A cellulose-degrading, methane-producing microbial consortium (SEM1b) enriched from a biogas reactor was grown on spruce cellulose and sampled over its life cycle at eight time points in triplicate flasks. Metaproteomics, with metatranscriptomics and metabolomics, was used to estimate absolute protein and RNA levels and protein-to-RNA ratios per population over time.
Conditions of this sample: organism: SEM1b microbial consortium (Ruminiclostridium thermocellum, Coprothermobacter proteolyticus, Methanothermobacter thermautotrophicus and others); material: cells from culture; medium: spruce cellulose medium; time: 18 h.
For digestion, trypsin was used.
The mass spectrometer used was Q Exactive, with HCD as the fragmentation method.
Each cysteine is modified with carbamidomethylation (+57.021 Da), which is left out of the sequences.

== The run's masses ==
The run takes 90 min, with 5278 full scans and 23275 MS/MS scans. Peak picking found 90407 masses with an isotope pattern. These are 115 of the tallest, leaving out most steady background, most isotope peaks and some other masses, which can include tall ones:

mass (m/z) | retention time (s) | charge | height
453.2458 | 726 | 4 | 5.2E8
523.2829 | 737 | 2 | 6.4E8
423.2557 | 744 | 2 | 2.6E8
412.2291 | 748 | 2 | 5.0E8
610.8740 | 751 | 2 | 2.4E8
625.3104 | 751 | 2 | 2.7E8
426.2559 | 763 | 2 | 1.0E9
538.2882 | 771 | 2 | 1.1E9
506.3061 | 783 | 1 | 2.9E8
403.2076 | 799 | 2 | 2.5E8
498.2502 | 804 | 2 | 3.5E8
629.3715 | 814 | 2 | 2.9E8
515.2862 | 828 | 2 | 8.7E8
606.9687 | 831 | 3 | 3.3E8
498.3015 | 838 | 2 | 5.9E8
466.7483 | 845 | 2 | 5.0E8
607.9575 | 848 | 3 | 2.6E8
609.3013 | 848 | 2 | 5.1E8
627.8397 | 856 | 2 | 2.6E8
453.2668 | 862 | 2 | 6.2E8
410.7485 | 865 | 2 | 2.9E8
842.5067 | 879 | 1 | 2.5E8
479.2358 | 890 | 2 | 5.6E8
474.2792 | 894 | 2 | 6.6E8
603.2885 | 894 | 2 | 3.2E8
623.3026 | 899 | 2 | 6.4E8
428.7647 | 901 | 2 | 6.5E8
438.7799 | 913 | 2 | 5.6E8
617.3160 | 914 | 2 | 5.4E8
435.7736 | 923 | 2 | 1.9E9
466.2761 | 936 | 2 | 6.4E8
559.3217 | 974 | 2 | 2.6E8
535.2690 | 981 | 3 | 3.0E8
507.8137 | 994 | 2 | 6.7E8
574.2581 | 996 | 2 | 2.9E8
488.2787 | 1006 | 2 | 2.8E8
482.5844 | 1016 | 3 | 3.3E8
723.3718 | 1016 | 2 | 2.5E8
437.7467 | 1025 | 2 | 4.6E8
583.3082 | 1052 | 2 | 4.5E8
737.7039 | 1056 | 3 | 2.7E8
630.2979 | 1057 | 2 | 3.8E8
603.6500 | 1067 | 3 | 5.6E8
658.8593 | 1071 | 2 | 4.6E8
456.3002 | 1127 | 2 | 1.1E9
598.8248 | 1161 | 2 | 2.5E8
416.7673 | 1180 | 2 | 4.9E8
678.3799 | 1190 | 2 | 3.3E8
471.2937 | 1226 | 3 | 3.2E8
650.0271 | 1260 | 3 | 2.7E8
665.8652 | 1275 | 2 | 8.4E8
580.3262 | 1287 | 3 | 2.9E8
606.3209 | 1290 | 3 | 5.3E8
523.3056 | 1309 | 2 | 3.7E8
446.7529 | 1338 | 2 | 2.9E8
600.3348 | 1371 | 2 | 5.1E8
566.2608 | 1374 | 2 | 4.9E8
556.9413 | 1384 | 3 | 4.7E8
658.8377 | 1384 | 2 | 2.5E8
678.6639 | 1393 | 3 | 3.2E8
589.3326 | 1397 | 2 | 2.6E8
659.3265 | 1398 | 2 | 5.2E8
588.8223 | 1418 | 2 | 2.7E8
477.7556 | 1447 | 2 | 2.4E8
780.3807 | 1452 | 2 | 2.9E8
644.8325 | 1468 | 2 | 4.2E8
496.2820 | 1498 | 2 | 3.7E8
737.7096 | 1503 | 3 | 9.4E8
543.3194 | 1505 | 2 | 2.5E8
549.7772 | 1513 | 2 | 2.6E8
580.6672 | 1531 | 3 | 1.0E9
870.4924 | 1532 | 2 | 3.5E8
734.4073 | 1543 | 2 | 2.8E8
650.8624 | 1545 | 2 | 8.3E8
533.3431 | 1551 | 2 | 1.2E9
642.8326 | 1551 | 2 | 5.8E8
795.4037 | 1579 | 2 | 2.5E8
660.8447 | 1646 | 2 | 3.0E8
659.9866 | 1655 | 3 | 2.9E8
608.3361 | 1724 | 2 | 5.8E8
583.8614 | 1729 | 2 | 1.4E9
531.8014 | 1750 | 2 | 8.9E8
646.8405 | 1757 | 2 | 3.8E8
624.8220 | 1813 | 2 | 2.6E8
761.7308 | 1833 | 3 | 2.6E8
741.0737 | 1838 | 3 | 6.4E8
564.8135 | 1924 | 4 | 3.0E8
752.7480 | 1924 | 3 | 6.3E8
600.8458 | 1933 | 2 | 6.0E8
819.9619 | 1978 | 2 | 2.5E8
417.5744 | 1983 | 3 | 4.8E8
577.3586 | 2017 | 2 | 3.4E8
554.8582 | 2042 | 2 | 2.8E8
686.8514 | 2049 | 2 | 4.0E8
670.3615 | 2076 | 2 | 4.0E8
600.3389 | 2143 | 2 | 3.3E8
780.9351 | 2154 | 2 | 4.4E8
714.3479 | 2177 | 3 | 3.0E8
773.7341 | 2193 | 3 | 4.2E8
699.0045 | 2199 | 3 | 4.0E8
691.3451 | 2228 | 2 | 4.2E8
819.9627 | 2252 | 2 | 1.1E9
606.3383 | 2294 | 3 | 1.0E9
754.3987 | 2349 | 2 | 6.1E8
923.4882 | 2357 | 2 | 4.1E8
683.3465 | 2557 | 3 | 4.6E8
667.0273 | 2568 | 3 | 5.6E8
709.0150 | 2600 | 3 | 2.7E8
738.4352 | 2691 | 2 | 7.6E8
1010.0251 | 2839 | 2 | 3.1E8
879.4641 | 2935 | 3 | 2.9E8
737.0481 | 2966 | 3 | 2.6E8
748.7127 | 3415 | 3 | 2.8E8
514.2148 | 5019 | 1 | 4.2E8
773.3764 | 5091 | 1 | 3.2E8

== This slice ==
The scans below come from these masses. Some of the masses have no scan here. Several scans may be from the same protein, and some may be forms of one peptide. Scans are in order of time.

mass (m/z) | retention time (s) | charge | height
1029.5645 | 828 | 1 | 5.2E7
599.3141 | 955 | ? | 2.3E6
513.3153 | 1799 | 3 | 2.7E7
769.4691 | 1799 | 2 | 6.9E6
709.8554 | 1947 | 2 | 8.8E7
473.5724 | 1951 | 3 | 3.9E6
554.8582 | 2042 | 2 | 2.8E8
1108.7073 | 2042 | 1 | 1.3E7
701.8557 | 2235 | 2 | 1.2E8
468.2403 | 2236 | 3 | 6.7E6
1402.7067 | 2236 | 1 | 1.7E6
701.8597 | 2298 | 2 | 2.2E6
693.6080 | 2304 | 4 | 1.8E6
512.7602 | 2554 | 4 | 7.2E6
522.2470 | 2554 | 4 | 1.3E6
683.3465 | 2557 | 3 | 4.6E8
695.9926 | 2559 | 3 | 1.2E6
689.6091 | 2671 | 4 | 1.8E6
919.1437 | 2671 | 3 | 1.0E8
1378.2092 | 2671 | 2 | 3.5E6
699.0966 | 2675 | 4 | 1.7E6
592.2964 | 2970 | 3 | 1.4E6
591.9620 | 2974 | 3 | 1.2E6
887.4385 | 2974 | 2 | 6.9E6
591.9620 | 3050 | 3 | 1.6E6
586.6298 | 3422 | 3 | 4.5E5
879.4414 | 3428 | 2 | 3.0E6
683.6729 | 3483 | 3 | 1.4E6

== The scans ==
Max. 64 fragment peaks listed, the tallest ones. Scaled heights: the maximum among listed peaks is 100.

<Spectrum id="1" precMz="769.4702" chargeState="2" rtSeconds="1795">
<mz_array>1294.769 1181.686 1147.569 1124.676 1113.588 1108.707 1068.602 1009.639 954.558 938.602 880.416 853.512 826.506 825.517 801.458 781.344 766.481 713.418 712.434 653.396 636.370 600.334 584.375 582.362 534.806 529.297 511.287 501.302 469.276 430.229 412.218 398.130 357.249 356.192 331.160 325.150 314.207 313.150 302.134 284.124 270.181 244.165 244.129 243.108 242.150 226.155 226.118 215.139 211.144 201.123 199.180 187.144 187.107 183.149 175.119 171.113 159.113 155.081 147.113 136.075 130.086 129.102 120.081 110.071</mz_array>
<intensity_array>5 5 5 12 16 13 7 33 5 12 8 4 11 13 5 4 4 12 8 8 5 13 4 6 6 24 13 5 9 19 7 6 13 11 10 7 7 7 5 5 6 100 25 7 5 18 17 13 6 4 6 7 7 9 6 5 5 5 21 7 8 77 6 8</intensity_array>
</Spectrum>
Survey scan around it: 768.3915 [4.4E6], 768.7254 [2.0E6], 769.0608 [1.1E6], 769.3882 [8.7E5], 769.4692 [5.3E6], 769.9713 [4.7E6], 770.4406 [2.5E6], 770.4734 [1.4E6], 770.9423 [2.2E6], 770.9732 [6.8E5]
Peptide call: VSDKVALLQNLLPK
Conf.: 0.99
Protein: Phosphoglycerate kinase (pgk, B5Y8I0, Coprothermobacter proteolyticus)
Annotated peaks:
mz,ion
244.165,y2
129.102,y1-H2O
1009.639,y9
244.129,internal DK
529.297,b5
147.113,y1
430.229,b4
226.155,y2-H2O
1108.707,y10
600.334,b6
511.287,b5-H2O
825.517,y7
357.249,y3
713.418,b7
938.602,y8
826.506,b8
356.192,internal LQN
331.160,internal SDK
469.276,internal LLQN
183.149,internal LP-CO
130.086,y1-NH3
712.434,y6
313.150,internal SDK-H2O
243.108,internal QN
1068.602,b10
187.107,b2
412.218,b4-H2O
211.144,internal LP
534.806,b10++
1181.686,b11
159.113,a2
302.134,b3
284.124,b3-H2O
501.302,a5
954.558,b9
242.150,internal LQ
1294.769,b12
171.113,internal VA
584.375,y5

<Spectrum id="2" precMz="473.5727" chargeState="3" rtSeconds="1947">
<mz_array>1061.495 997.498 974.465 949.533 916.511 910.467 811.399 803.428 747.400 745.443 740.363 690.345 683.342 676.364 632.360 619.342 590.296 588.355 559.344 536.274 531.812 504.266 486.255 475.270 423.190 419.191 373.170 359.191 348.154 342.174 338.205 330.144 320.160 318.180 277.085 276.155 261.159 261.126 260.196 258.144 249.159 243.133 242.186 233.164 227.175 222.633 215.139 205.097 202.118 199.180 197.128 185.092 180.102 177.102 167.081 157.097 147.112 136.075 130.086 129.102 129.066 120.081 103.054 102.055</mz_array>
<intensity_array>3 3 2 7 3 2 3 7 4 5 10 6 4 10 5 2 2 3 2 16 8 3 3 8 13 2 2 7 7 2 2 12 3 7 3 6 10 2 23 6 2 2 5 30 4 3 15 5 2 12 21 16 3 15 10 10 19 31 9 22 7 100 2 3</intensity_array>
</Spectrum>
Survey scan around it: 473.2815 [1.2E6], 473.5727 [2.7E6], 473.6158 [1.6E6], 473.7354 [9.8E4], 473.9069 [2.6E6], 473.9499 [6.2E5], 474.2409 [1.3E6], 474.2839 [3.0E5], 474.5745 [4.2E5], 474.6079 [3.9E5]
Peptide call: FLPSYAGFLM[Oxidation]EK
Conf.: 0.99
Protein: Phosphoglycerate kinase (pgk, B5Y8I0, Coprothermobacter proteolyticus)
Annotated peaks:
mz,ion
120.081,immonium F
136.075,immonium Y
233.164,a2
129.102,y1-H2O
147.112,y1
185.092,internal PS
536.274,y4
177.102,internal GF-CO
423.190,y3
330.144,internal PSY-H2O
740.363,y6
676.364,y6-CH4SO
157.097,internal PS-CO
167.081,internal PS-H2O
261.159,b2
130.086,y1-NH3
359.191,y3-CH4SO
348.154,internal PSY
318.180,internal GFL
129.066,internal AG
258.144,y2-H2O
276.155,y2
205.097,internal GF
747.400,y7-CH4SO
683.342,y5
811.399,y7
1061.495,y9
997.498,y9-CH4SO
102.055,immonium E
277.085,internal M[Oxidation]E
910.467,y8-CH4SO
261.126,internal LM[Oxidation]
590.296,b5-H2O
342.174,y5++
619.342,y5-CH4SO
974.465,y8
419.191,internal PSYA

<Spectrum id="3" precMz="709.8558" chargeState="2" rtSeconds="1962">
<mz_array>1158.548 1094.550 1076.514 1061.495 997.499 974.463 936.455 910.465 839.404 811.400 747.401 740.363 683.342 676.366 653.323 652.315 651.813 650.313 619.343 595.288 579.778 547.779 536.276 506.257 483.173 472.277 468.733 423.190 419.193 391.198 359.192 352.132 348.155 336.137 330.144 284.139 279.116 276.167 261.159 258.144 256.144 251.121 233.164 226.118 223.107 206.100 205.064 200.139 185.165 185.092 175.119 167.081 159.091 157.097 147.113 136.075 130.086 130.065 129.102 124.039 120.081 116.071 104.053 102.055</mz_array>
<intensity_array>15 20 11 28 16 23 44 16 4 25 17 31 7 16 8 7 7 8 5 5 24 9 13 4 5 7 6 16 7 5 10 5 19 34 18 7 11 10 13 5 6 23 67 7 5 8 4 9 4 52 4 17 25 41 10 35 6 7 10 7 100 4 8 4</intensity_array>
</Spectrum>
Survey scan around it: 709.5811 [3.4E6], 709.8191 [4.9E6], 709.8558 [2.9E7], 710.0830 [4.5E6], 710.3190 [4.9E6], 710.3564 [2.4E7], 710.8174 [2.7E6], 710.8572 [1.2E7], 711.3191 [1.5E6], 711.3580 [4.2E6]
Same neutral mass as scan 2, in a different charge state and at about the same time. Recurring here: scan 2's y1, y3, y4, y5, y6, y7, y8 and y9.
Peptide call: FLPSYAGFLM[Oxidation]EK
Conf.: 0.99
Protein: Phosphoglycerate kinase (pgk, B5Y8I0, Coprothermobacter proteolyticus)
Annotated peaks:
mz,ion
120.081,immonium F
233.164,a2
185.092,internal PS
157.097,internal PS-CO
136.075,immonium Y
740.363,y6
1061.495,y9
811.400,y7
579.778,y10++
974.463,y8
1094.550,y10-CH4SO
348.155,internal PSY
330.144,internal PSY-H2O
167.081,internal PS-H2O
747.401,y7-CH4SO
423.190,y3
910.465,y8-CH4SO
997.499,y9-CH4SO
676.366,y6-CH4SO
1158.548,y10
261.159,b2
536.276,y4
147.113,y1
359.192,y3-CH4SO
129.102,y1-H2O
547.779,y10-CH4SO++
104.053,immonium M
472.277,y4-CH4SO
419.193,internal PSYA
683.342,y5
130.086,y1-NH3
258.144,y2-H2O
619.343,y5-CH4SO
102.055,immonium E
Probably co-isolated: MFGM[Oxidation]PWFTETR, charge 2, m/z 709.82; its peaks: y1 175.119, y2 276.167, b2 279.116, b3 336.137, b4 483.173, y4 506.257, y5 653.323, y6 839.404, y7 936.455

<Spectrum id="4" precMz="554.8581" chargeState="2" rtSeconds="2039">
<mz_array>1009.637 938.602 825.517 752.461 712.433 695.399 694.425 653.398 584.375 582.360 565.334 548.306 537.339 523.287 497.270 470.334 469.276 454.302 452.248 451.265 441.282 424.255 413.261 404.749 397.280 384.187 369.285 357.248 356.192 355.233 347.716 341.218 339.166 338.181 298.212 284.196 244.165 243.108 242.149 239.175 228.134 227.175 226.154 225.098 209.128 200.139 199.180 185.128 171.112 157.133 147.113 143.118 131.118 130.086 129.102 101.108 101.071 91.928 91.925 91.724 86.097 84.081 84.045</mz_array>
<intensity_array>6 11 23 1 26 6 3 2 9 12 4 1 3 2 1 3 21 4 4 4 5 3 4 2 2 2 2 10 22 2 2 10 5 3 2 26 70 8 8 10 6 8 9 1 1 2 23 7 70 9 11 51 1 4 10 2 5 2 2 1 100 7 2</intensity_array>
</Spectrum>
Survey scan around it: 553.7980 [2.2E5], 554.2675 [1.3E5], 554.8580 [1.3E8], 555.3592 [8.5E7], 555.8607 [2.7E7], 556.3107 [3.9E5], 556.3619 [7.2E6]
Compared with scan 1, the neutral mass is about 429.22 Da lighter. Shared peaks include scan 1's y1, y2, y3, y5, y6, y7, y8 and y9. Shifted by that mass: that scan's b6 to 171.112 (b2 here), b7 to 284.196 (b3 here), b8 to 397.280 (b4 here), b11 to 752.461 (b7 here).
Peptide call: VALLQNLLPK
Conf.: 0.99
Protein: Phosphoglycerate kinase (pgk, B5Y8I0, Coprothermobacter proteolyticus)
Annotated peaks:
mz,ion
86.097,immonium L/I
244.165,y2
171.112,b2
143.118,a2
712.433,y6
284.196,b3
199.180,internal LL-CO
825.517,y7
356.192,internal LQN
469.276,internal LLQN
938.602,y8
147.113,y1
357.248,y3
129.102,y1-H2O
341.218,internal NLL
157.133,internal AL-CO
226.154,y2-H2O
584.375,y5
227.175,internal LL
243.108,internal QN
242.149,internal LQ
185.128,internal AL
84.081,immonium K-NH3
228.134,internal NL
1009.637,y9
101.071,immonium Q
413.261,y7++
130.086,y1-NH3
470.334,y4
84.045,immonium Q-NH3
101.108,immonium K
355.233,internal LLQ
200.139,internal NL-CO
298.212,internal ALL
397.280,b4
404.749,y7-NH3++
369.285,a4
752.461,b7

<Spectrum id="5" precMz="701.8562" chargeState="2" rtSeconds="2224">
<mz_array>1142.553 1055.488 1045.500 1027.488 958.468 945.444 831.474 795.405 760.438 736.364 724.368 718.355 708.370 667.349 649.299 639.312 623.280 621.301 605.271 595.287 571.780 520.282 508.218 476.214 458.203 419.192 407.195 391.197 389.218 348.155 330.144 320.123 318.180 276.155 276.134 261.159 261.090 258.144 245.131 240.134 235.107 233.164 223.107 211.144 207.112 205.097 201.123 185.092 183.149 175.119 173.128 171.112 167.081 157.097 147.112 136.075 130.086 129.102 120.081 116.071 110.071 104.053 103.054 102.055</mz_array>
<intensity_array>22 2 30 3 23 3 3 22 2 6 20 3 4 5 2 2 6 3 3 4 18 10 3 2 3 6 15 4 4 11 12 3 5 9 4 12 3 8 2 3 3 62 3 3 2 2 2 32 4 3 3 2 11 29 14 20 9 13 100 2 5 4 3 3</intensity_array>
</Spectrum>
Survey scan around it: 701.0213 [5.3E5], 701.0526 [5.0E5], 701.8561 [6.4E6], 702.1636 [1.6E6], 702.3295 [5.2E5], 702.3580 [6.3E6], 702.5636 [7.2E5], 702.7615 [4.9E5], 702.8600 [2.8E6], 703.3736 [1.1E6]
Relative to scan 2, the neutral mass is about 16.00 Da lighter. The peaks in common include that scan's b2, y1 and y2. Shifted by that mass: that scan's y3 to 407.195, y4 to 520.282, y5 to 667.349, y6 to 724.368, y7 to 795.405.
Peptide call: FLPSYAGFLMEK
Conf.: 0.99
Protein: Phosphoglycerate kinase (pgk, B5Y8I0, Coprothermobacter proteolyticus)
Annotated peaks:
mz,ion
120.081,immonium F
233.164,a2
185.092,internal PS
1045.500,y9
157.097,internal PS-CO
958.468,y8
1142.553,y10
795.405,y7
724.368,y6
136.075,immonium Y
571.780,y10++
407.195,y3
147.112,y1
129.102,y1-H2O
330.144,internal PSY-H2O
261.159,b2
348.155,internal PSY
167.081,internal PS-H2O
520.282,y4
276.155,y2
130.086,y1-NH3
258.144,y2-H2O
623.280,internal PSYAGF
419.192,internal PSYA
736.364,b7
318.180,internal GFL
667.349,y5
104.053,immonium M
708.370,a7
183.149,internal LP-CO
276.134,internal AGF
389.218,internal AGFL
261.090,internal ME
235.107,internal YA
1027.488,y9-H2O
211.144,internal LP
102.055,immonium E
718.355,b7-H2O
205.097,internal GF
207.112,internal YA-CO
245.131,internal LM
476.214,internal PSYAG

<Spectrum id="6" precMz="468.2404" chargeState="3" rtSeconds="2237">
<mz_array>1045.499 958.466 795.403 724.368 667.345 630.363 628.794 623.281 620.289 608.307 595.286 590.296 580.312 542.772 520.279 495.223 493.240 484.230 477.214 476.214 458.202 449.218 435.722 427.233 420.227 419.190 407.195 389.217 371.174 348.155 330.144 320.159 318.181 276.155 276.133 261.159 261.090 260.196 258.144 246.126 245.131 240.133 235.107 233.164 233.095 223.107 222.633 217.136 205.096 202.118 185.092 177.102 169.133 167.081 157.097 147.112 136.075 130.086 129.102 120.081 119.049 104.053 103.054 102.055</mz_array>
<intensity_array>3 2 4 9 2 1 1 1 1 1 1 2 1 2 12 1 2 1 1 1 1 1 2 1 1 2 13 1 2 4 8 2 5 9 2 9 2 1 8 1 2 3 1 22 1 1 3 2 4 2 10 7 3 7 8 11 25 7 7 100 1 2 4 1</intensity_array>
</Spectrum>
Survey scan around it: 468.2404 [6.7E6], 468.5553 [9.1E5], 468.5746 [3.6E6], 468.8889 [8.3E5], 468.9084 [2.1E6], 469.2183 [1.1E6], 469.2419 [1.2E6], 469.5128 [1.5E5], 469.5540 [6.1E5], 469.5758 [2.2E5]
Same neutral mass as scan 5, at another charge and at about the same time. Shared peaks include scan 5's y2, y3, y4, y5, y6, y7, y8 and y9.
Peptide call: FLPSYAGFLMEK
Conf.: 0.99
Protein: Phosphoglycerate kinase (pgk, B5Y8I0, Coprothermobacter proteolyticus)
Annotated peaks:
mz,ion
120.081,immonium F
136.075,immonium Y
233.164,a2
407.195,y3
520.279,y4
147.112,y1
185.092,internal PS
276.155,y2
724.368,y6
261.159,b2
258.144,y2-H2O
157.097,internal PS-CO
330.144,internal PSY-H2O
177.102,internal GF-CO
130.086,y1-NH3
129.102,y1-H2O
167.081,internal PS-H2O
318.181,internal GFL
205.096,internal GF
348.155,internal PSY
795.403,y7
1045.499,y9
217.136,internal LM-CO
104.053,immonium M
261.090,internal ME
245.131,internal LM
276.133,internal AGF
958.466,y8
667.345,y5
419.190,internal PSYA
590.296,b5-H2O
389.217,internal AGFL
427.233,b4-H2O
233.095,internal ME-CO
580.312,a5
623.281,internal PSYAGF
449.218,internal GFLM
102.055,immonium E
608.307,b5
476.214,internal PSYAG
235.107,internal YA

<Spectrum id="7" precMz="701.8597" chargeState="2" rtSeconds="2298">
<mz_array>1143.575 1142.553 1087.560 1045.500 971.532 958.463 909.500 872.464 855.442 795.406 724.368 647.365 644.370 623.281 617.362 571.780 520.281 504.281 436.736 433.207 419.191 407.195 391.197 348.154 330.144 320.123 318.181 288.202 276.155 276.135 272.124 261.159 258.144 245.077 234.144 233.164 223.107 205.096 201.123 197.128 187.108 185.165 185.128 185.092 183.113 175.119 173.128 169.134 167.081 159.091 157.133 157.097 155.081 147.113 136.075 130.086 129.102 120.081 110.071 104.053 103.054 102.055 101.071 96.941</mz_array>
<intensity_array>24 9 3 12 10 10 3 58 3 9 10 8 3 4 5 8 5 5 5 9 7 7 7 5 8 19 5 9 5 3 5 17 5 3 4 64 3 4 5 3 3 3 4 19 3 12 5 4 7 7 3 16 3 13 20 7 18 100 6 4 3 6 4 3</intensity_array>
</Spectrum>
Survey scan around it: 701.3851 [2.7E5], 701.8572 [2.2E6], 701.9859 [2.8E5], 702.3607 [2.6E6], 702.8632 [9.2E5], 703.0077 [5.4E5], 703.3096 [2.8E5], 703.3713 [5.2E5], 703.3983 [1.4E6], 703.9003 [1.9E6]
Same neutral mass as scan 6, in a different charge state. Recurring here: scan 6's y1, y2, y3, y4, y6, y7, y8 and y9.
Peptide call: FLPSYAGFLMEK
Conf.: 0.99
Protein: Phosphoglycerate kinase (pgk, B5Y8I0, Coprothermobacter proteolyticus)
Annotated peaks:
mz,ion
120.081,immonium F
233.164,a2
136.075,immonium Y
185.092,internal PS
129.102,y1-H2O
261.159,b2
157.097,internal PS-CO
147.113,y1
1045.500,y9
958.463,y8
724.368,y6
795.406,y7
1142.553,y10
571.780,y10++
330.144,internal PSY-H2O
167.081,internal PS-H2O
407.195,y3
419.191,internal PSYA
130.086,y1-NH3
102.055,immonium E
318.181,internal GFL
520.281,y4
348.154,internal PSY
258.144,y2-H2O
276.155,y2
623.281,internal PSYAGF
104.053,immonium M
205.096,internal GF
276.135,internal AGF

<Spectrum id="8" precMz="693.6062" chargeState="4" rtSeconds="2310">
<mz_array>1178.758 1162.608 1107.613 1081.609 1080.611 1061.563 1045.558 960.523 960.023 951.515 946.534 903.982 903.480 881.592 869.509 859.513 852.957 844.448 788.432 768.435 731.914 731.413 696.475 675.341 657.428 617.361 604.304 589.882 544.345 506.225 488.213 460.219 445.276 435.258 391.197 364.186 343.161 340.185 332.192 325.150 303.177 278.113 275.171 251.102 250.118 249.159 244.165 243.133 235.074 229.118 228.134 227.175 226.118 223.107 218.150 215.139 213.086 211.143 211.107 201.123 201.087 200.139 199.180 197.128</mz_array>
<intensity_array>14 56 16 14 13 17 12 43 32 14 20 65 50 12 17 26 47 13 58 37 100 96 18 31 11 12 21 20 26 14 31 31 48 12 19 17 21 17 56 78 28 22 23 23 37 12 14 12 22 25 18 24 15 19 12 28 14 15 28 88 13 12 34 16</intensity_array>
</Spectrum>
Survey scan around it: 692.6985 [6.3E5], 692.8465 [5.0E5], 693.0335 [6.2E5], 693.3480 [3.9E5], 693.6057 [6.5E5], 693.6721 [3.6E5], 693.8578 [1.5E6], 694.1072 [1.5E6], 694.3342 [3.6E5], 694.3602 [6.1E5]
Peptide call: EVNYLSM[Oxidation]LTENPQRPYYLVLGGAK
Conf.: 0.99
Protein: Phosphoglycerate kinase (pgk, B5Y8I0, Coprothermobacter proteolyticus)
Annotated peaks:
mz,ion
731.914,y13++ isotope
731.413,y13++
201.123,a2
325.150,b3-H2O
903.982,y16++ isotope
788.432,y14++
332.192,y4
903.480,y16++
445.276,y5
852.957,y15++
960.523,y17++ isotope
250.118,internal NY-CO
960.023,y17++
488.213,b4-H2O
211.107,b2-H2O
215.139,internal LT
544.345,y6
229.118,b2
275.171,y3
235.074,internal SM[Oxidation]
278.113,internal NY
343.161,b3
391.197,internal NYL
228.134,internal LGG
364.186,internal YLS
197.128,internal LT-H2O
226.118,internal PQ
951.515,y17-NH3++
506.225,b4
1081.609,y10 isotope
1080.611,y10
844.448,y15-NH3++
218.150,y2
200.139,y2-H2O
657.428,y7

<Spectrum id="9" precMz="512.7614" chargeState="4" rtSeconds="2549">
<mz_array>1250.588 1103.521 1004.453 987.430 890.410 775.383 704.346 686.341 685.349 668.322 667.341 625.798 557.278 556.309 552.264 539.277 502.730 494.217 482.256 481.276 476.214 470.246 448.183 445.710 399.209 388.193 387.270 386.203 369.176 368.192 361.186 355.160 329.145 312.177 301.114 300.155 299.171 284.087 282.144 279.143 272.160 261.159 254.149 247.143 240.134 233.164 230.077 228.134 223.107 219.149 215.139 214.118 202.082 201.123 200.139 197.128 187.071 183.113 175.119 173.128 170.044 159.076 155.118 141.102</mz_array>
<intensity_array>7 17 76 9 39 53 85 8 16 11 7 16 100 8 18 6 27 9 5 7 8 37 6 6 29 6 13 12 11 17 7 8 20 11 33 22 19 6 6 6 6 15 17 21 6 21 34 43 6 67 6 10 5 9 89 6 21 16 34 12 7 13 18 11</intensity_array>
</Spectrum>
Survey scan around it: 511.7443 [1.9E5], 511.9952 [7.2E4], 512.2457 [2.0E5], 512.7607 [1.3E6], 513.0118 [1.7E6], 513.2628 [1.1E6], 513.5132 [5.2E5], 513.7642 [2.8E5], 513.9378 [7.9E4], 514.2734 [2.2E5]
Peptide call: NIASLGEIFVNDAFSASHR
Conf.: 0.99
Protein: Phosphoglycerate kinase (pgk, B5Y8I0, Coprothermobacter proteolyticus)
Annotated peaks:
mz,ion
557.278,y5
200.139,a2
704.346,y6
1004.453,y9
219.149,internal FV-CO
775.383,y7
228.134,b2
890.410,y8
470.246,y4
175.119,y1
230.077,internal ND
301.114,internal NDA
399.209,y3
502.730,y9++
300.155,internal LGE
233.164,internal IF-CO
247.143,internal FV
187.071,internal GE
329.145,internal VND
299.171,b3
552.264,y10++
1103.521,y10
368.192,b4-H2O
254.149,internal IAS-H2O
685.349,b7
183.113,internal SL-H2O
625.798,y11++
261.159,internal IF
159.076,internal AS
173.128,internal SL-CO
386.203,b4
312.177,y2
369.176,b4-NH3
668.322,b7-NH3
214.118,internal VN
987.430,y9-NH3
201.123,internal SL
494.217,y9-NH3++
686.341,y6-H2O
476.214,internal FVND
556.309,b6
481.276,b5-H2O
361.186,internal FVN
1250.588,y11
667.341,b7-H2O
282.144,b3-NH3
272.160,internal IAS
445.710,y8++
539.277,b6-NH3
388.193,y7++
279.143,y5++
448.183,internal NDAF
482.256,b5-NH3
202.082,internal ND-CO

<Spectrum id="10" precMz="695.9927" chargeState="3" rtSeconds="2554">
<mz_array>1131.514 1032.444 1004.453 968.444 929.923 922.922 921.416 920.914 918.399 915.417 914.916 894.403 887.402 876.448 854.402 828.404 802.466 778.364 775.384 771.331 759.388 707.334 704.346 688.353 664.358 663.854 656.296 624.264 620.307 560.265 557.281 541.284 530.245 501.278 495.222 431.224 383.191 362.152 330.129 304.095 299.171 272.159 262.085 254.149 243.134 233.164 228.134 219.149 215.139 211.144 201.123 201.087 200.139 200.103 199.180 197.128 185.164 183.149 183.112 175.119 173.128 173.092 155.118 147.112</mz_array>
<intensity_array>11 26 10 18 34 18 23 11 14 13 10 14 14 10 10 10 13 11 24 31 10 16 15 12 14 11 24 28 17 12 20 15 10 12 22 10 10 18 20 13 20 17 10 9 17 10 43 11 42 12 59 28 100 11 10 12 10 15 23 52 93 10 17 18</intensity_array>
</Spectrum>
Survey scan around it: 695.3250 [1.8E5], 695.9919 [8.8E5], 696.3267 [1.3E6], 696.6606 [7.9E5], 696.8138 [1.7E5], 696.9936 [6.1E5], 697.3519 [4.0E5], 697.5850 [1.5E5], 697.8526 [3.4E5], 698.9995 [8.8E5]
Peptide call: NIASLGEIFVNDAFSASHR with a calcium ion in place of two protons (+37.947 Da); the site is not settled
Conf.: 0.40
Also possible: something else - 0.60
Protein: Phosphoglycerate kinase (pgk, B5Y8I0, Coprothermobacter proteolyticus), if the peptide is right
Annotated peaks:
mz,ion
200.139,a2
175.119,y1
228.134,b2
929.923,y17++
775.384,y7
921.416,y17-NH3++
557.281,y5
299.171,b3
272.159,internal IAS
704.346,y6
894.403,y16++
920.914,y17-H2O++
1004.453,y9
254.149,internal IAS-H2O

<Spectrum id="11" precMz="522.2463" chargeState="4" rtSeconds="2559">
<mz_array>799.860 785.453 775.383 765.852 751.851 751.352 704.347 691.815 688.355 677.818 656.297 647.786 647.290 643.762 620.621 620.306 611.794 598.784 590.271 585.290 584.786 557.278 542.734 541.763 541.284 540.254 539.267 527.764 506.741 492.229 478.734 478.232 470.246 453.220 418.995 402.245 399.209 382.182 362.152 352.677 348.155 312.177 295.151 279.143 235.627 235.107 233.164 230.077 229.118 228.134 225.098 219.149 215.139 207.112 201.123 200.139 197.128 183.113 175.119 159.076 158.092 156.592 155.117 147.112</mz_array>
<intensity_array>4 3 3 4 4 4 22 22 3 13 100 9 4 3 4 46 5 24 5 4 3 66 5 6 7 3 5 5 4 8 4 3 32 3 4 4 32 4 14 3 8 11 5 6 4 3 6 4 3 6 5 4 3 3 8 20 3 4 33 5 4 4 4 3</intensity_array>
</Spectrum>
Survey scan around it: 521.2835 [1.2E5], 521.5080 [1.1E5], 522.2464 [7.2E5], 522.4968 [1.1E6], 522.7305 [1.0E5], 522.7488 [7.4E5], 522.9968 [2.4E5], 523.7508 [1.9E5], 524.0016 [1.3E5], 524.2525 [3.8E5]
Peptide call: NIASLGEIFVNDAFSASHR, carrying a calcium ion in place of two protons (+37.947 Da) at an undetermined site
Conf.: 0.40
Also possible: something else - 0.60
Protein: Phosphoglycerate kinase (pgk, B5Y8I0, Coprothermobacter proteolyticus), if the peptide is right
Annotated peaks:
mz,ion
557.278,y5
175.119,y1
399.209,y3
470.246,y4
704.347,y6
200.139,a2
312.177,y2
201.123,internal SL
228.134,b2
279.143,y5++
539.267,y5-H2O
159.076,internal AS
295.151,y2-NH3
225.098,internal SH
382.182,y3-NH3
230.077,internal ND
156.592,y2++
183.113,internal SL-H2O
158.092,y1-NH3
235.627,y4++
235.107,internal FS
207.112,internal FS-CO
775.383,y7
453.220,y4-NH3
352.677,y6++
540.254,y5-NH3

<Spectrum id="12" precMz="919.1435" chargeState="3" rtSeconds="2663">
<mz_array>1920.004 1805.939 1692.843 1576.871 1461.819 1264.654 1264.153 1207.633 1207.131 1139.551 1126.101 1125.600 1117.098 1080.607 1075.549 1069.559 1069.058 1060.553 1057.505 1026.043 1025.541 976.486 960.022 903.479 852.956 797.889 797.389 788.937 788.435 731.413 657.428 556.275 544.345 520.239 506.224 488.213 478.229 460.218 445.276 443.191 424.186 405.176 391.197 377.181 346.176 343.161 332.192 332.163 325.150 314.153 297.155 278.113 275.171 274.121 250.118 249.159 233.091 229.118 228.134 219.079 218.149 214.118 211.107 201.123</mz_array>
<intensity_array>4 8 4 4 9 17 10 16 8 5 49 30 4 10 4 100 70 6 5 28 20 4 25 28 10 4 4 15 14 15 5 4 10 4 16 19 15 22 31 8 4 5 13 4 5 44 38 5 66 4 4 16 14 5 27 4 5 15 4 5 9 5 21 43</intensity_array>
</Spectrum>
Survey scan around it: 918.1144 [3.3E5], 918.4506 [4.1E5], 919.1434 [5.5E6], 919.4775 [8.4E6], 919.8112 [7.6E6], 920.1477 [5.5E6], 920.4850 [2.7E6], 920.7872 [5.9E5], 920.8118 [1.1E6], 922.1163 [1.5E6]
Relative to scan 8, the neutral mass is about 15.99 Da lighter. Recurring here: scan 8's y6, y7, y10, y13++, y14++, y15++, y16++ and y17++.
Peptide call: EVNYLSMLTENPQRPYYLVLGGAK
Conf.: 0.99
Protein: Phosphoglycerate kinase (pgk, B5Y8I0, Coprothermobacter proteolyticus)
Annotated peaks:
mz,ion
1069.559,y19++ isotope
1069.058,y19++
325.150,b3-H2O
1126.101,y20++ isotope
343.161,b3
201.123,a2
332.192,y4
445.276,y5
1125.600,y20++
903.479,y16++
1026.043,y18++ isotope
250.118,internal NY-CO
960.022,y17++
211.107,b2-H2O
1025.541,y18++
488.213,b4-H2O
1264.654,y22++ isotope
1207.633,y21++ isotope
278.113,internal NY
506.224,b4
478.229,a4
229.118,b2
788.937,y14++ isotope
731.413,y13++
275.171,y3
788.435,y14++
391.197,internal NYL
852.956,y15++
544.345,y6
1080.607,y10
1264.153,y22++
1461.819,y13
218.149,y2
1805.939,y16
1207.131,y21++
1060.553,y19-NH3++
332.163,internal LSM
657.428,y7
214.118,internal VN
219.079,internal SM
377.181,internal VNY
424.186,internal PYY
314.153,internal LSM-H2O
228.134,internal LGG

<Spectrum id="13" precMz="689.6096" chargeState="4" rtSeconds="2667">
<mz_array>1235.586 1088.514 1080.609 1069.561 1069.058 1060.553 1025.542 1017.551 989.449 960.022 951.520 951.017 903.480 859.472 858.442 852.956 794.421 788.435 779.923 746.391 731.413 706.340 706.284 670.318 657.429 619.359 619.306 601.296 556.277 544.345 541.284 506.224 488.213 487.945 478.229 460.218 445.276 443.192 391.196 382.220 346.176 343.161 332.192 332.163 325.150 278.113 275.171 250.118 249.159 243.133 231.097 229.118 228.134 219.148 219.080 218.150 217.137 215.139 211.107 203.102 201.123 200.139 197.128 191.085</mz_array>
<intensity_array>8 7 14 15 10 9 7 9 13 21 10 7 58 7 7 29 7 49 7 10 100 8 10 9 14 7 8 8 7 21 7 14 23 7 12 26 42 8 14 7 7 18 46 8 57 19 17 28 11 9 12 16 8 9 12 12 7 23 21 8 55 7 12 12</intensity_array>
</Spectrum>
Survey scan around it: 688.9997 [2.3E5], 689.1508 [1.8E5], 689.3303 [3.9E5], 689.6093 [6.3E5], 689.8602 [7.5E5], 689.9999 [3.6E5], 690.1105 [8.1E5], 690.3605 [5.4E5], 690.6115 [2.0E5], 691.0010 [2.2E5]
Same neutral mass as scan 12, at another charge and at about the same time. Recurring here: scan 12's y10, y13++, y14++, y15++, y16++, y17++, y18++ and y19++.
Peptide call: EVNYLSMLTENPQRPYYLVLGGAK
Conf.: 0.99
Protein: Phosphoglycerate kinase (pgk, B5Y8I0, Coprothermobacter proteolyticus)
Annotated peaks:
mz,ion
731.413,y13++
903.480,y16++
325.150,b3-H2O
201.123,a2
788.435,y14++
332.192,y4
445.276,y5
852.956,y15++
250.118,internal NY-CO
488.213,b4-H2O
215.139,internal LT
211.107,b2-H2O
960.022,y17++
544.345,y6
278.113,internal NY
343.161,b3
275.171,y3
229.118,b2
1069.561,y19++ isotope
506.224,b4
391.196,internal NYL
657.429,y7
1080.609,y10
197.128,internal LT-H2O
219.080,internal SM
478.229,a4
231.097,internal TE
191.085,internal SM-CO
218.150,y2
1069.058,y19++
951.520,y17-H2O++ isotope
1060.553,y19-NH3++
203.102,internal TE-CO
601.296,b5-H2O
228.134,internal LGG
332.163,internal LSM
706.340,b6
619.306,b5
346.176,internal MLT
779.923,y14-NH3++
487.945,y13+++
951.017,y17-H2O++
1025.542,y18++
200.139,y2-H2O
382.220,internal PQR

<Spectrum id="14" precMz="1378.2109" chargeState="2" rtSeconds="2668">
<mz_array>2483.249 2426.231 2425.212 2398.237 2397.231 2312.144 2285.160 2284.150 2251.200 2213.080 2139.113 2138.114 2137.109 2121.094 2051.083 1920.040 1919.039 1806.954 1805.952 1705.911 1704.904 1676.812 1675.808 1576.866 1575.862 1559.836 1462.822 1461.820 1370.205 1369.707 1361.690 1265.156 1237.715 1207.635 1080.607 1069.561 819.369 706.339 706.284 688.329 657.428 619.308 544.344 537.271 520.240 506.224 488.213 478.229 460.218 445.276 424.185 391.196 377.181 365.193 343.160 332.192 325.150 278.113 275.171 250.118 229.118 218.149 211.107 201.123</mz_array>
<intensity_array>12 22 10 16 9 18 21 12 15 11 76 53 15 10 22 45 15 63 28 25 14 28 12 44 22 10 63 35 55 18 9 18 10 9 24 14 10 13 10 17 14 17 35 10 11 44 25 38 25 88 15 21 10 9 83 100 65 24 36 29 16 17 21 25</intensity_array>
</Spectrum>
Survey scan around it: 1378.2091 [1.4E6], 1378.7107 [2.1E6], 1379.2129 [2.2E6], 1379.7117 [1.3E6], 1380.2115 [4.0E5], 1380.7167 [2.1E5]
Same neutral mass as scan 12, at another charge and at about the same time. Recurring here: that scan's y3, y4, y5, y6, y7, y10, y13 and y16.
Peptide call: EVNYLSMLTENPQRPYYLVLGGAK
Conf.: 0.99
Protein: Phosphoglycerate kinase (pgk, B5Y8I0, Coprothermobacter proteolyticus)
Annotated peaks:
mz,ion
332.192,y4
445.276,y5
343.160,b3
325.150,b3-H2O
506.224,b4
478.229,a4
275.171,y3
1461.820,y13
544.344,y6
250.118,internal NY-CO
1805.952,y16
201.123,a2
1705.911,y15 isotope
488.213,b4-H2O
278.113,internal NY
1080.607,y10
1575.862,y14
211.107,b2-H2O
391.196,internal NYL
619.308,b5
688.329,b6-H2O
218.149,y2
229.118,b2
424.185,internal PYY
1919.039,y17
2137.109,y19
1704.904,y15
657.428,y7
706.339,b6
1675.808,b14
377.181,internal VNY
537.271,internal PYYL
819.369,b7-H2O

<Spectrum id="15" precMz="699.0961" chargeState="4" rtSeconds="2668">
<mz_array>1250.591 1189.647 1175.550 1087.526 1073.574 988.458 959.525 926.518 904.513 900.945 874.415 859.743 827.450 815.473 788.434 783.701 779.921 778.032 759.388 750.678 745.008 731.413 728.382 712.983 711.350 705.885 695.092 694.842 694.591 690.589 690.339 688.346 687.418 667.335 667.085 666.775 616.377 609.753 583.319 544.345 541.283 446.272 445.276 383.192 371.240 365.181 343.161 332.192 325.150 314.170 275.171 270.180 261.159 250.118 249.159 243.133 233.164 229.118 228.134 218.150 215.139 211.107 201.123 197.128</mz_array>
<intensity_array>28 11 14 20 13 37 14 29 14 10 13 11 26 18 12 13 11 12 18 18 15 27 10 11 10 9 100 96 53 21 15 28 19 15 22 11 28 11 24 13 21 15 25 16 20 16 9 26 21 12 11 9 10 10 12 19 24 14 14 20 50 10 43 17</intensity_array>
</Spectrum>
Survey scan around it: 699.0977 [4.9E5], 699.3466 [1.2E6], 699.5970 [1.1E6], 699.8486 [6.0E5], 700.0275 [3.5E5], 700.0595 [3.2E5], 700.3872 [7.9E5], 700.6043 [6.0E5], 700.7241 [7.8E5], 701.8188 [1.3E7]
Peptide call: EVNYLSMLTENPQRPYYLVLGGAK with a calcium ion in place of two protons (+37.947 Da); the site is not settled
Conf.: 0.40
Also possible: something else - 0.60
Protein: Phosphoglycerate kinase (pgk, B5Y8I0, Coprothermobacter proteolyticus), if the peptide is right
Annotated peaks:
mz,ion
695.092,p-NH3++++ isotope
694.842,p-NH3++++
694.591,p-H2O++++
201.123,a2
731.413,y13++
332.192,y4
445.276,y5
325.150,b3-H2O
218.150,y2
229.118,b2
228.134,internal LGG
544.345,y6
788.434,y14++
275.171,y3
779.921,y14-NH3++
211.107,b2-H2O
343.161,b3
270.180,internal VLG

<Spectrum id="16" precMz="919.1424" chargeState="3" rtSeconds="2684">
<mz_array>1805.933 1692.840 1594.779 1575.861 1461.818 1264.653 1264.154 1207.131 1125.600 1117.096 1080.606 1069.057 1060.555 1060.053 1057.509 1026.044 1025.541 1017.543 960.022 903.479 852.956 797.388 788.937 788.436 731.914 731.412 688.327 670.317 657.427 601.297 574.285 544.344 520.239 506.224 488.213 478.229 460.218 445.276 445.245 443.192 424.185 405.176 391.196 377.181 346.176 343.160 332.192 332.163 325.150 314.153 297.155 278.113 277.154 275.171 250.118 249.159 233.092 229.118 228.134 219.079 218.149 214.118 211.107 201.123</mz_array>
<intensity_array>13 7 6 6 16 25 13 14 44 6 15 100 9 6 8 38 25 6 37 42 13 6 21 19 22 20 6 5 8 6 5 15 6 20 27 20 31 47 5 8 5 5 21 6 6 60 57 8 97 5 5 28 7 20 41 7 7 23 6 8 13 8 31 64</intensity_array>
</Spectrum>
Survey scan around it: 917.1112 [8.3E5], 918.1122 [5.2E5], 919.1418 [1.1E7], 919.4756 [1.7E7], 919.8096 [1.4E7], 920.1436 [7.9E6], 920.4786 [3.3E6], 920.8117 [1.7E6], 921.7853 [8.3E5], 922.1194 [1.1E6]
Same neutral mass as scan 14, at another charge and at about the same time. Recurring here: that scan's y3, y4, y5, y6, y7, y10, y13 and y14.
Peptide call: EVNYLSMLTENPQRPYYLVLGGAK
Conf.: 0.99
Protein: Phosphoglycerate kinase (pgk, B5Y8I0, Coprothermobacter proteolyticus)
Annotated peaks:
mz,ion
1069.057,y19++
325.150,b3-H2O
201.123,a2
343.160,b3
332.192,y4
445.276,y5
1125.600,y20++
903.479,y16++
250.118,internal NY-CO
1026.044,y18++ isotope
960.022,y17++
211.107,b2-H2O
278.113,internal NY
488.213,b4-H2O
1264.653,y22++ isotope
1025.541,y18++
229.118,b2
731.914,y13++ isotope
788.937,y14++ isotope
391.196,internal NYL
731.412,y13++
506.224,b4
478.229,a4
275.171,y3
788.436,y14++
1461.818,y13
544.344,y6
1080.606,y10
1207.131,y21++
852.956,y15++
1264.154,y22++
218.149,y2
1060.555,y19-H2O++ isotope
219.079,internal SM
214.118,internal VN
657.427,y7
332.163,internal LSM
249.159,internal YL-CO
277.154,internal YL
377.181,internal VNY
346.176,internal MLT
601.297,b5-H2O
1575.861,y14
1060.053,y19-H2O++
228.134,internal LGG
688.327,b6-H2O
424.185,internal PYY
445.245,internal LSML
314.153,internal LSM-H2O

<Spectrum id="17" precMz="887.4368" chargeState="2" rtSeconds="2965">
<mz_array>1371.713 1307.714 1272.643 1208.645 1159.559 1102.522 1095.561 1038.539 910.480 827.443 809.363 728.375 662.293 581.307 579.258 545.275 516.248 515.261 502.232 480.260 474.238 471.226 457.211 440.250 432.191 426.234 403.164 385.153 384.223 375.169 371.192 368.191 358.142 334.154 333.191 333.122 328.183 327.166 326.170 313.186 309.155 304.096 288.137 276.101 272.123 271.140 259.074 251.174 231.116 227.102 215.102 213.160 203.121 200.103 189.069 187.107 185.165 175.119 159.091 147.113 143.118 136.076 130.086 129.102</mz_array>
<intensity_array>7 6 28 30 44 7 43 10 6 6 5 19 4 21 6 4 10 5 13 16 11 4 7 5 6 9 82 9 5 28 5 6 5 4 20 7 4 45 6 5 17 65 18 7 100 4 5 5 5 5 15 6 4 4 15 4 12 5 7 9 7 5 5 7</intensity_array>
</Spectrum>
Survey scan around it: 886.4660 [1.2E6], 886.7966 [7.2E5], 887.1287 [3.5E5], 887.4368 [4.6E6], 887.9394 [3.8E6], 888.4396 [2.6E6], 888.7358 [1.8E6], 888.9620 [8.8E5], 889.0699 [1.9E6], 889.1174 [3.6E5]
Peptide call: VDGMVIGGAM[Oxidation]VFTFWK
Conf.: 0.99
Protein: Phosphoglycerate kinase (pgk, B5Y8I0, Coprothermobacter proteolyticus)
Annotated peaks:
mz,ion
272.123,b3
403.164,b4
304.096,internal DGM
1159.559,y10
1095.561,y10-CH4SO
1208.645,y11-CH4SO
1272.643,y11
375.169,a4
581.307,y4
333.191,y2
728.375,y5
288.137,internal GMV
480.260,y3
189.069,internal GM
215.102,b2
502.232,b5
185.165,internal VI-CO
474.238,a5
1038.539,y9-CH4SO
385.153,b4-H2O
147.113,y1
129.102,y1-H2O
1371.713,y12
276.101,internal GAM[Oxidation]
159.091,immonium W
333.122,internal GGAM[Oxidation]
213.160,internal VI
1307.714,y12-CH4SO
827.443,y6
910.480,y7-CH4SO
130.086,y1-NH3
231.116,internal MV
187.107,a2
203.121,internal MV-CO
334.154,internal FW

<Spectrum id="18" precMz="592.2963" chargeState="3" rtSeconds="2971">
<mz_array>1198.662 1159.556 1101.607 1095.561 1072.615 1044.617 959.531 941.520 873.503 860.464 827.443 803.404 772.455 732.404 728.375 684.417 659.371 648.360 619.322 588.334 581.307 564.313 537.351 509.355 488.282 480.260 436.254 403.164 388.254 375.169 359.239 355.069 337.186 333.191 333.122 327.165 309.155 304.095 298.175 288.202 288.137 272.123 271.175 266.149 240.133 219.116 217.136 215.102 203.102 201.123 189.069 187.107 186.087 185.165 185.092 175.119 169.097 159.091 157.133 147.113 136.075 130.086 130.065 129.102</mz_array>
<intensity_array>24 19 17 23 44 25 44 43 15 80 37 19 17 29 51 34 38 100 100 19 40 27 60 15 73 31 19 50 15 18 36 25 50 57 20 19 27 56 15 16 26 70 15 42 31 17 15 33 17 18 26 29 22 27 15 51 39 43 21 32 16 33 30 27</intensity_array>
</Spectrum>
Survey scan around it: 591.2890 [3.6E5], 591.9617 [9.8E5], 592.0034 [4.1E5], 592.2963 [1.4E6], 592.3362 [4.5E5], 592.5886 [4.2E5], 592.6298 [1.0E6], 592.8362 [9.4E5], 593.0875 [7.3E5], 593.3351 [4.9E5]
Peptide call: VDGMVIGGAM[Oxidation]VFTFWK picked at isotope +1
Conf.: 0.99
Protein: Phosphoglycerate kinase (pgk, B5Y8I0, Coprothermobacter proteolyticus)
Annotated peaks:
mz,ion
272.123,b3
333.191,y2
304.095,internal DGM
728.375,y5
403.164,b4
159.091,immonium W
581.307,y4
827.443,y6
130.086,y1-NH3
215.102,b2
147.113,y1
480.260,y3
187.107,a2
129.102,y1-H2O
288.137,internal GMV
1095.561,y10-CH4SO
186.087,internal GGA
333.122,internal GGAM[Oxidation]
1159.556,y10
375.169,a4

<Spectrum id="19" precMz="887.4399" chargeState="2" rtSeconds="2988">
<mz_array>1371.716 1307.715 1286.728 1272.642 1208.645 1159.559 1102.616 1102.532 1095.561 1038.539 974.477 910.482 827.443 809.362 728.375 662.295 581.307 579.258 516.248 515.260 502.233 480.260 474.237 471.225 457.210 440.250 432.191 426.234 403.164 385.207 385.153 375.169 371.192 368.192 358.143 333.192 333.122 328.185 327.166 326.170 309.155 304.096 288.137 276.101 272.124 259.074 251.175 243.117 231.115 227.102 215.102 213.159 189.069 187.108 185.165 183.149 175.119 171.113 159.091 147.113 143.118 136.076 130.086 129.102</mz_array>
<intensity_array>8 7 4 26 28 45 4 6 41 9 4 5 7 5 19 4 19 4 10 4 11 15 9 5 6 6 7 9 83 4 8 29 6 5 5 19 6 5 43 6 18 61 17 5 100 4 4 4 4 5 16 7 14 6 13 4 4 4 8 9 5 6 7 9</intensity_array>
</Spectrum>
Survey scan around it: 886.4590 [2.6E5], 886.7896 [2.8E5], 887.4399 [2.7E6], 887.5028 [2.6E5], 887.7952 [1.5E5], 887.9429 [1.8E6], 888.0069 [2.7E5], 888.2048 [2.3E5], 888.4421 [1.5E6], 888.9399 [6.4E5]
Same precursor as scan 17 and at about the same time. Shared peaks include that scan's y2, y3, y4, y5, y6, y10, y11 and y12.
Peptide call: VDGMVIGGAM[Oxidation]VFTFWK
Conf.: 0.99
Protein: Phosphoglycerate kinase (pgk, B5Y8I0, Coprothermobacter proteolyticus)
Annotated peaks:
mz,ion
272.124,b3
403.164,b4
304.096,internal DGM
1159.559,y10
1095.561,y10-CH4SO
375.169,a4
1208.645,y11-CH4SO
1272.642,y11
581.307,y4
728.375,y5
333.192,y2
288.137,internal GMV
215.102,b2
480.260,y3
189.069,internal GM
185.165,internal VI-CO
502.233,b5
147.113,y1
474.237,a5
129.102,y1-H2O
1038.539,y9-CH4SO
385.153,b4-H2O
1371.716,y12
159.091,immonium W
130.086,y1-NH3
827.443,y6
1307.715,y12-CH4SO
213.159,internal VI
1102.532,y9
187.108,a2
333.122,internal GGAM[Oxidation]
276.101,internal GAM[Oxidation]
143.118,internal IG-CO
910.482,y7-CH4SO
974.477,y7
171.113,internal IG
231.115,internal MV

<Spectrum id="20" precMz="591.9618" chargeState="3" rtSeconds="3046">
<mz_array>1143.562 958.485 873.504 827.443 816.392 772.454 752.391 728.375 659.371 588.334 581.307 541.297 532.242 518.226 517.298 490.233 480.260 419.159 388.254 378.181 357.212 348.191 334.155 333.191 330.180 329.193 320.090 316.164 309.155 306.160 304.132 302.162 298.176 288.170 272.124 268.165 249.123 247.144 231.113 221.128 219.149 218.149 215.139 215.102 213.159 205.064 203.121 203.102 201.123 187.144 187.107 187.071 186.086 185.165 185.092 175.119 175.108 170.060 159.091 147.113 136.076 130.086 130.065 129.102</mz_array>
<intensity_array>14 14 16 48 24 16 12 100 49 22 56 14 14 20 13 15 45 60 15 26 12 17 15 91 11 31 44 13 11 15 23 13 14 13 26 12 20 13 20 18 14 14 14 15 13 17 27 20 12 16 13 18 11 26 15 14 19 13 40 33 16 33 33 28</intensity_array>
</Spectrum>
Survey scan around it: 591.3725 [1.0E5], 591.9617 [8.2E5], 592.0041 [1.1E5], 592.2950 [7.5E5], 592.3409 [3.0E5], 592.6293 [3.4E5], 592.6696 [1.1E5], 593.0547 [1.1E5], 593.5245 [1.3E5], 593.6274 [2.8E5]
Same neutral mass as scan 19, in a different charge state. A modification may sit on another residue here, which would move the fragments between the two sites. Recurring here: that scan's b2, b3, y1, y2, y3, y4, y5 and y6.
Peptide call: VDGM[Oxidation]VIGGAMVFTFWK
Conf.: 0.99
Protein: Phosphoglycerate kinase (pgk, B5Y8I0, Coprothermobacter proteolyticus)
Annotated peaks:
mz,ion
728.375,y5
333.191,y2
419.159,b4
581.307,y4
827.443,y6
480.260,y3
320.090,internal DGM[Oxidation]
159.091,immonium W
130.086,y1-NH3
147.113,y1
129.102,y1-H2O
378.181,internal MVF
185.165,internal VI-CO
272.124,b3
816.392,b9
304.132,internal GM[Oxidation]V
231.113,internal FT-H2O
518.226,b5
249.123,internal FT
221.128,internal FT-CO
348.191,internal VFT
205.064,internal GM[Oxidation]
306.160,internal FW-CO
334.155,internal FW
215.102,b2
490.233,a5
219.149,internal VF-CO
958.485,y7
1143.562,y10
213.159,internal VI
316.164,y2-NH3
247.144,internal VF
187.107,a2
752.391,b9-CH4SO
330.180,internal VFT-H2O
186.086,internal GGA

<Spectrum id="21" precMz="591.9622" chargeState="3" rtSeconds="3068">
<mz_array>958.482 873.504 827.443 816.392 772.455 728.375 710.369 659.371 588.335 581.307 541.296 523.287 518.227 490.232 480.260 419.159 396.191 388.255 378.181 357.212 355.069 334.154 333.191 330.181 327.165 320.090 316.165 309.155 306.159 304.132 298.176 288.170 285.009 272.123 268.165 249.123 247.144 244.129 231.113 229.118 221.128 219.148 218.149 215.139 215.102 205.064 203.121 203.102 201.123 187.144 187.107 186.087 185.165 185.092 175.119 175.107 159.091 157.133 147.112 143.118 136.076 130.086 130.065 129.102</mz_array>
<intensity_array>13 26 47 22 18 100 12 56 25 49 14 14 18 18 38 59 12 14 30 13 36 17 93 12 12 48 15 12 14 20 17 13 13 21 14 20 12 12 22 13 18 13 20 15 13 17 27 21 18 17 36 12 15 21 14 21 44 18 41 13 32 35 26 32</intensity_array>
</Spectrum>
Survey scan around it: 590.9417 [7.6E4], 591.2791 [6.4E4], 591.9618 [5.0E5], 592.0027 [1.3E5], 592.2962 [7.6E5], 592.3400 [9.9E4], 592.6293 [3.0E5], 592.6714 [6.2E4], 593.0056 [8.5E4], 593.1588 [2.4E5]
The same neutral mass as scan 19, in a different charge state. A modification may sit on another residue here, which would move the fragments between the two sites. Recurring here: that scan's b2, b3, y1, y2, y3, y4, y5 and y6.
Peptide call: VDGM[Oxidation]VIGGAMVFTFWK
Conf.: 0.99
Protein: Phosphoglycerate kinase (pgk, B5Y8I0, Coprothermobacter proteolyticus)
Annotated peaks:
mz,ion
728.375,y5
333.191,y2
419.159,b4
581.307,y4
320.090,internal DGM[Oxidation]
827.443,y6
159.091,immonium W
147.112,y1
480.260,y3
187.107,a2
130.086,y1-NH3
129.102,y1-H2O
378.181,internal MVF
816.392,b9
231.113,internal FT-H2O
272.123,b3
249.123,internal FT
304.132,internal GM[Oxidation]V
518.227,b5
221.128,internal FT-CO
490.232,a5
334.154,internal FW
205.064,internal GM[Oxidation]
316.165,y2-NH3
306.159,internal FW-CO
215.102,b2
219.148,internal VF-CO
958.482,y7
186.087,internal GGA
244.129,a3
710.369,y5-H2O
247.144,internal VF
396.191,internal FTF

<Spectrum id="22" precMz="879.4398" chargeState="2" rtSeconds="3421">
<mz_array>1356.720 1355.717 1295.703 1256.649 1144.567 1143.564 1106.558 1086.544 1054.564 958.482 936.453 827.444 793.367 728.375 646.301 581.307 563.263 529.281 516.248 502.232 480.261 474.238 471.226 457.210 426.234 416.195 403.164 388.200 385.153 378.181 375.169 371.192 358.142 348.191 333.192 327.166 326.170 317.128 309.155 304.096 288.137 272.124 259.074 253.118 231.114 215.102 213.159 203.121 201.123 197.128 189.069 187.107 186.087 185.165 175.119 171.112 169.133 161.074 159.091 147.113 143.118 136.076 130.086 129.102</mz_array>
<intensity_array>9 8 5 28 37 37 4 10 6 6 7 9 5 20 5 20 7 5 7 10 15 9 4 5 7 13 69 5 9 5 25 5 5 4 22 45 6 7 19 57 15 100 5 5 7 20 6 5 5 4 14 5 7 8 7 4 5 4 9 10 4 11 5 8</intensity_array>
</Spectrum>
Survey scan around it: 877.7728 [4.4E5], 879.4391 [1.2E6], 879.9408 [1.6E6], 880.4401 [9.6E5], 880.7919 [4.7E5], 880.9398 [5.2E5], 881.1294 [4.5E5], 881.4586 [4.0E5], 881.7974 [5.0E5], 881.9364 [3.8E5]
Against scan 17, this peptide measures about 15.99 Da lighter. Shared peaks include scan 17's b4, b5, y1, y2, y3, y4, y5 and y6. Shifted by that mass: scan 17's y10 to 1143.564, y11 to 1256.649, y12 to 1355.717.
Peptide call: VDGMVIGGAMVFTFWK
Conf.: 0.99
Protein: Phosphoglycerate kinase (pgk, B5Y8I0, Coprothermobacter proteolyticus)
Annotated peaks:
mz,ion
272.124,b3
403.164,b4
304.096,internal DGM
1144.567,y10 isotope
1143.564,y10
1256.649,y11
375.169,a4
333.192,y2
728.375,y5
215.102,b2
581.307,y4
480.261,y3
288.137,internal GMV
189.069,internal GM
502.232,b5
1086.544,y9
147.113,y1
474.238,a5
1356.720,y12 isotope
159.091,immonium W
827.444,y6
385.153,b4-H2O
185.165,internal VI-CO
1355.717,y12
129.102,y1-H2O
231.114,internal MV
317.128,internal GGAM
186.087,internal GGA
958.482,y7
213.159,internal VI
203.121,internal MV-CO
187.107,a2
130.086,y1-NH3
143.118,internal IG-CO
161.074,internal GM-CO
171.112,internal IG
348.191,internal VFT

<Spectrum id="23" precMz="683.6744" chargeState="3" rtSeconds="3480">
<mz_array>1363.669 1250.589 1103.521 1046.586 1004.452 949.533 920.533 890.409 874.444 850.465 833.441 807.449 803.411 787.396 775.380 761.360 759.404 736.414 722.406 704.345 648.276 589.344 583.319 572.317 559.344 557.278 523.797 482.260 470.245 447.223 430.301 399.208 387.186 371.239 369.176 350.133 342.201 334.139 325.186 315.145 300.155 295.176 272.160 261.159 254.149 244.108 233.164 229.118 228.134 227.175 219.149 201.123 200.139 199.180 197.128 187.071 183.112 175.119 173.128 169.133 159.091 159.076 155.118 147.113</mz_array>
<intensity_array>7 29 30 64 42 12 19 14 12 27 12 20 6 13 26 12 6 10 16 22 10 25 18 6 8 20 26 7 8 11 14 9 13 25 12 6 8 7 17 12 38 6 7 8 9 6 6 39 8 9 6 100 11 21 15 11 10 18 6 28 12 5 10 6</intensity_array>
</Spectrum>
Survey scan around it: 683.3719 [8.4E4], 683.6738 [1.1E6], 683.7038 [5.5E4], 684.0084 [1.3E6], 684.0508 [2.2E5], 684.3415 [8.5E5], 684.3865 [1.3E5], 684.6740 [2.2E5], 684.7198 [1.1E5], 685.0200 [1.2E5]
Against scan 9, this peptide measures about 0.98 Da heavier. Shared peaks include scan 9's y4, y5, y6, y7, y8, y9, y10 and y11. Moved by the same mass: scan 9's b2 to 229.118, b3 to 300.155, b4 to 387.186.
Peptide call: N[Deamidated]IASLGEIFVNDAFSASHR
Conf.: 0.98
Protein: Phosphoglycerate kinase (pgk, B5Y8I0, Coprothermobacter proteolyticus)
Annotated peaks:
mz,ion
201.123,a2
1004.452,y9
229.118,b2
300.155,b3
1103.521,y10
1250.589,y11
775.380,y7
704.345,y6
557.278,y5
175.119,y1
890.409,y8
387.186,b4
369.176,b4-H2O
447.223,internal GEIF
187.071,internal GE
399.208,y3
261.159,internal IF
470.245,y4
482.260,b5-H2O
1363.669,y12
272.160,a3
334.139,internal DAF
233.164,internal IF-CO
159.076,internal AS

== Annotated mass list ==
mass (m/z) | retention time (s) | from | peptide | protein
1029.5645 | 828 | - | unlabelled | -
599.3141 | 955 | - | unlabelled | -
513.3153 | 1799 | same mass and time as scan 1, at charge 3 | VSDKVALLQNLLPK | pgk
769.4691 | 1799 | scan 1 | VSDKVALLQNLLPK | pgk
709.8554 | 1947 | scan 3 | FLPSYAGFLM[Oxidation]EK | pgk
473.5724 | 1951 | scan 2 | FLPSYAGFLM[Oxidation]EK | pgk
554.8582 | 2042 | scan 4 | VALLQNLLPK | pgk
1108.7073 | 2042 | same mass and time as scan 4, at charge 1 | VALLQNLLPK | pgk
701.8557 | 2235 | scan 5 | FLPSYAGFLMEK | pgk
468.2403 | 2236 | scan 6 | FLPSYAGFLMEK | pgk
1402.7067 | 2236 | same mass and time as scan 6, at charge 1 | FLPSYAGFLMEK | pgk
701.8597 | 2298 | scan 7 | FLPSYAGFLMEK | pgk
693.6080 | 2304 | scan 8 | EVNYLSM[Oxidation]LTENPQRPYYLVLGGAK | pgk
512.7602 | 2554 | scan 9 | NIASLGEIFVNDAFSASHR | pgk
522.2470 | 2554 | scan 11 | NIASLGEIFVNDAFSASHR, carrying a calcium ion in place of two protons (+37.947 Da) at an undetermined site (only a guess) | pgk, if the peptide is right
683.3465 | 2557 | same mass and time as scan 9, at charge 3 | NIASLGEIFVNDAFSASHR | pgk
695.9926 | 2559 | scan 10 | NIASLGEIFVNDAFSASHR plus a calcium ion in place of two protons (+37.947 Da), site not determined (only a guess) | pgk, if the peptide is right
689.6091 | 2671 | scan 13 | EVNYLSMLTENPQRPYYLVLGGAK | pgk
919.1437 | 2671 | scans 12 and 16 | EVNYLSMLTENPQRPYYLVLGGAK | pgk
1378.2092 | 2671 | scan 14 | EVNYLSMLTENPQRPYYLVLGGAK | pgk
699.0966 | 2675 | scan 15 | EVNYLSMLTENPQRPYYLVLGGAK + a calcium ion in place of two protons (+37.947 Da) (site open) (only a guess) | pgk, if the peptide is right
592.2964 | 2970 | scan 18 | VDGMVIGGAM[Oxidation]VFTFWK picked at isotope +1 | pgk
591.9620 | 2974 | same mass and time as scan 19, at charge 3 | VDGMVIGGAM[Oxidation]VFTFWK | pgk
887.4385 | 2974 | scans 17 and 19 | VDGMVIGGAM[Oxidation]VFTFWK | pgk
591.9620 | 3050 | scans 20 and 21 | VDGM[Oxidation]VIGGAMVFTFWK | pgk
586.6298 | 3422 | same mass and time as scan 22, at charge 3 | VDGMVIGGAMVFTFWK | pgk
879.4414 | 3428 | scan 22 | VDGMVIGGAMVFTFWK | pgk
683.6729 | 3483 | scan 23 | N[Deamidated]IASLGEIFVNDAFSASHR | pgk

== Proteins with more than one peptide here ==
- Scans 1, 2, 3, 4, 5, 6, 7, 8, 9, 12, 13, 14, 16, 17, 18, 19, 20, 21, 22 and 23: 6 peptides of Phosphoglycerate kinase (pgk, B5Y8I0, Coprothermobacter proteolyticus). These scans cover residues 134-152 and 163-228 of its 393 residues. Scans 10, 11 and 15 may belong here too.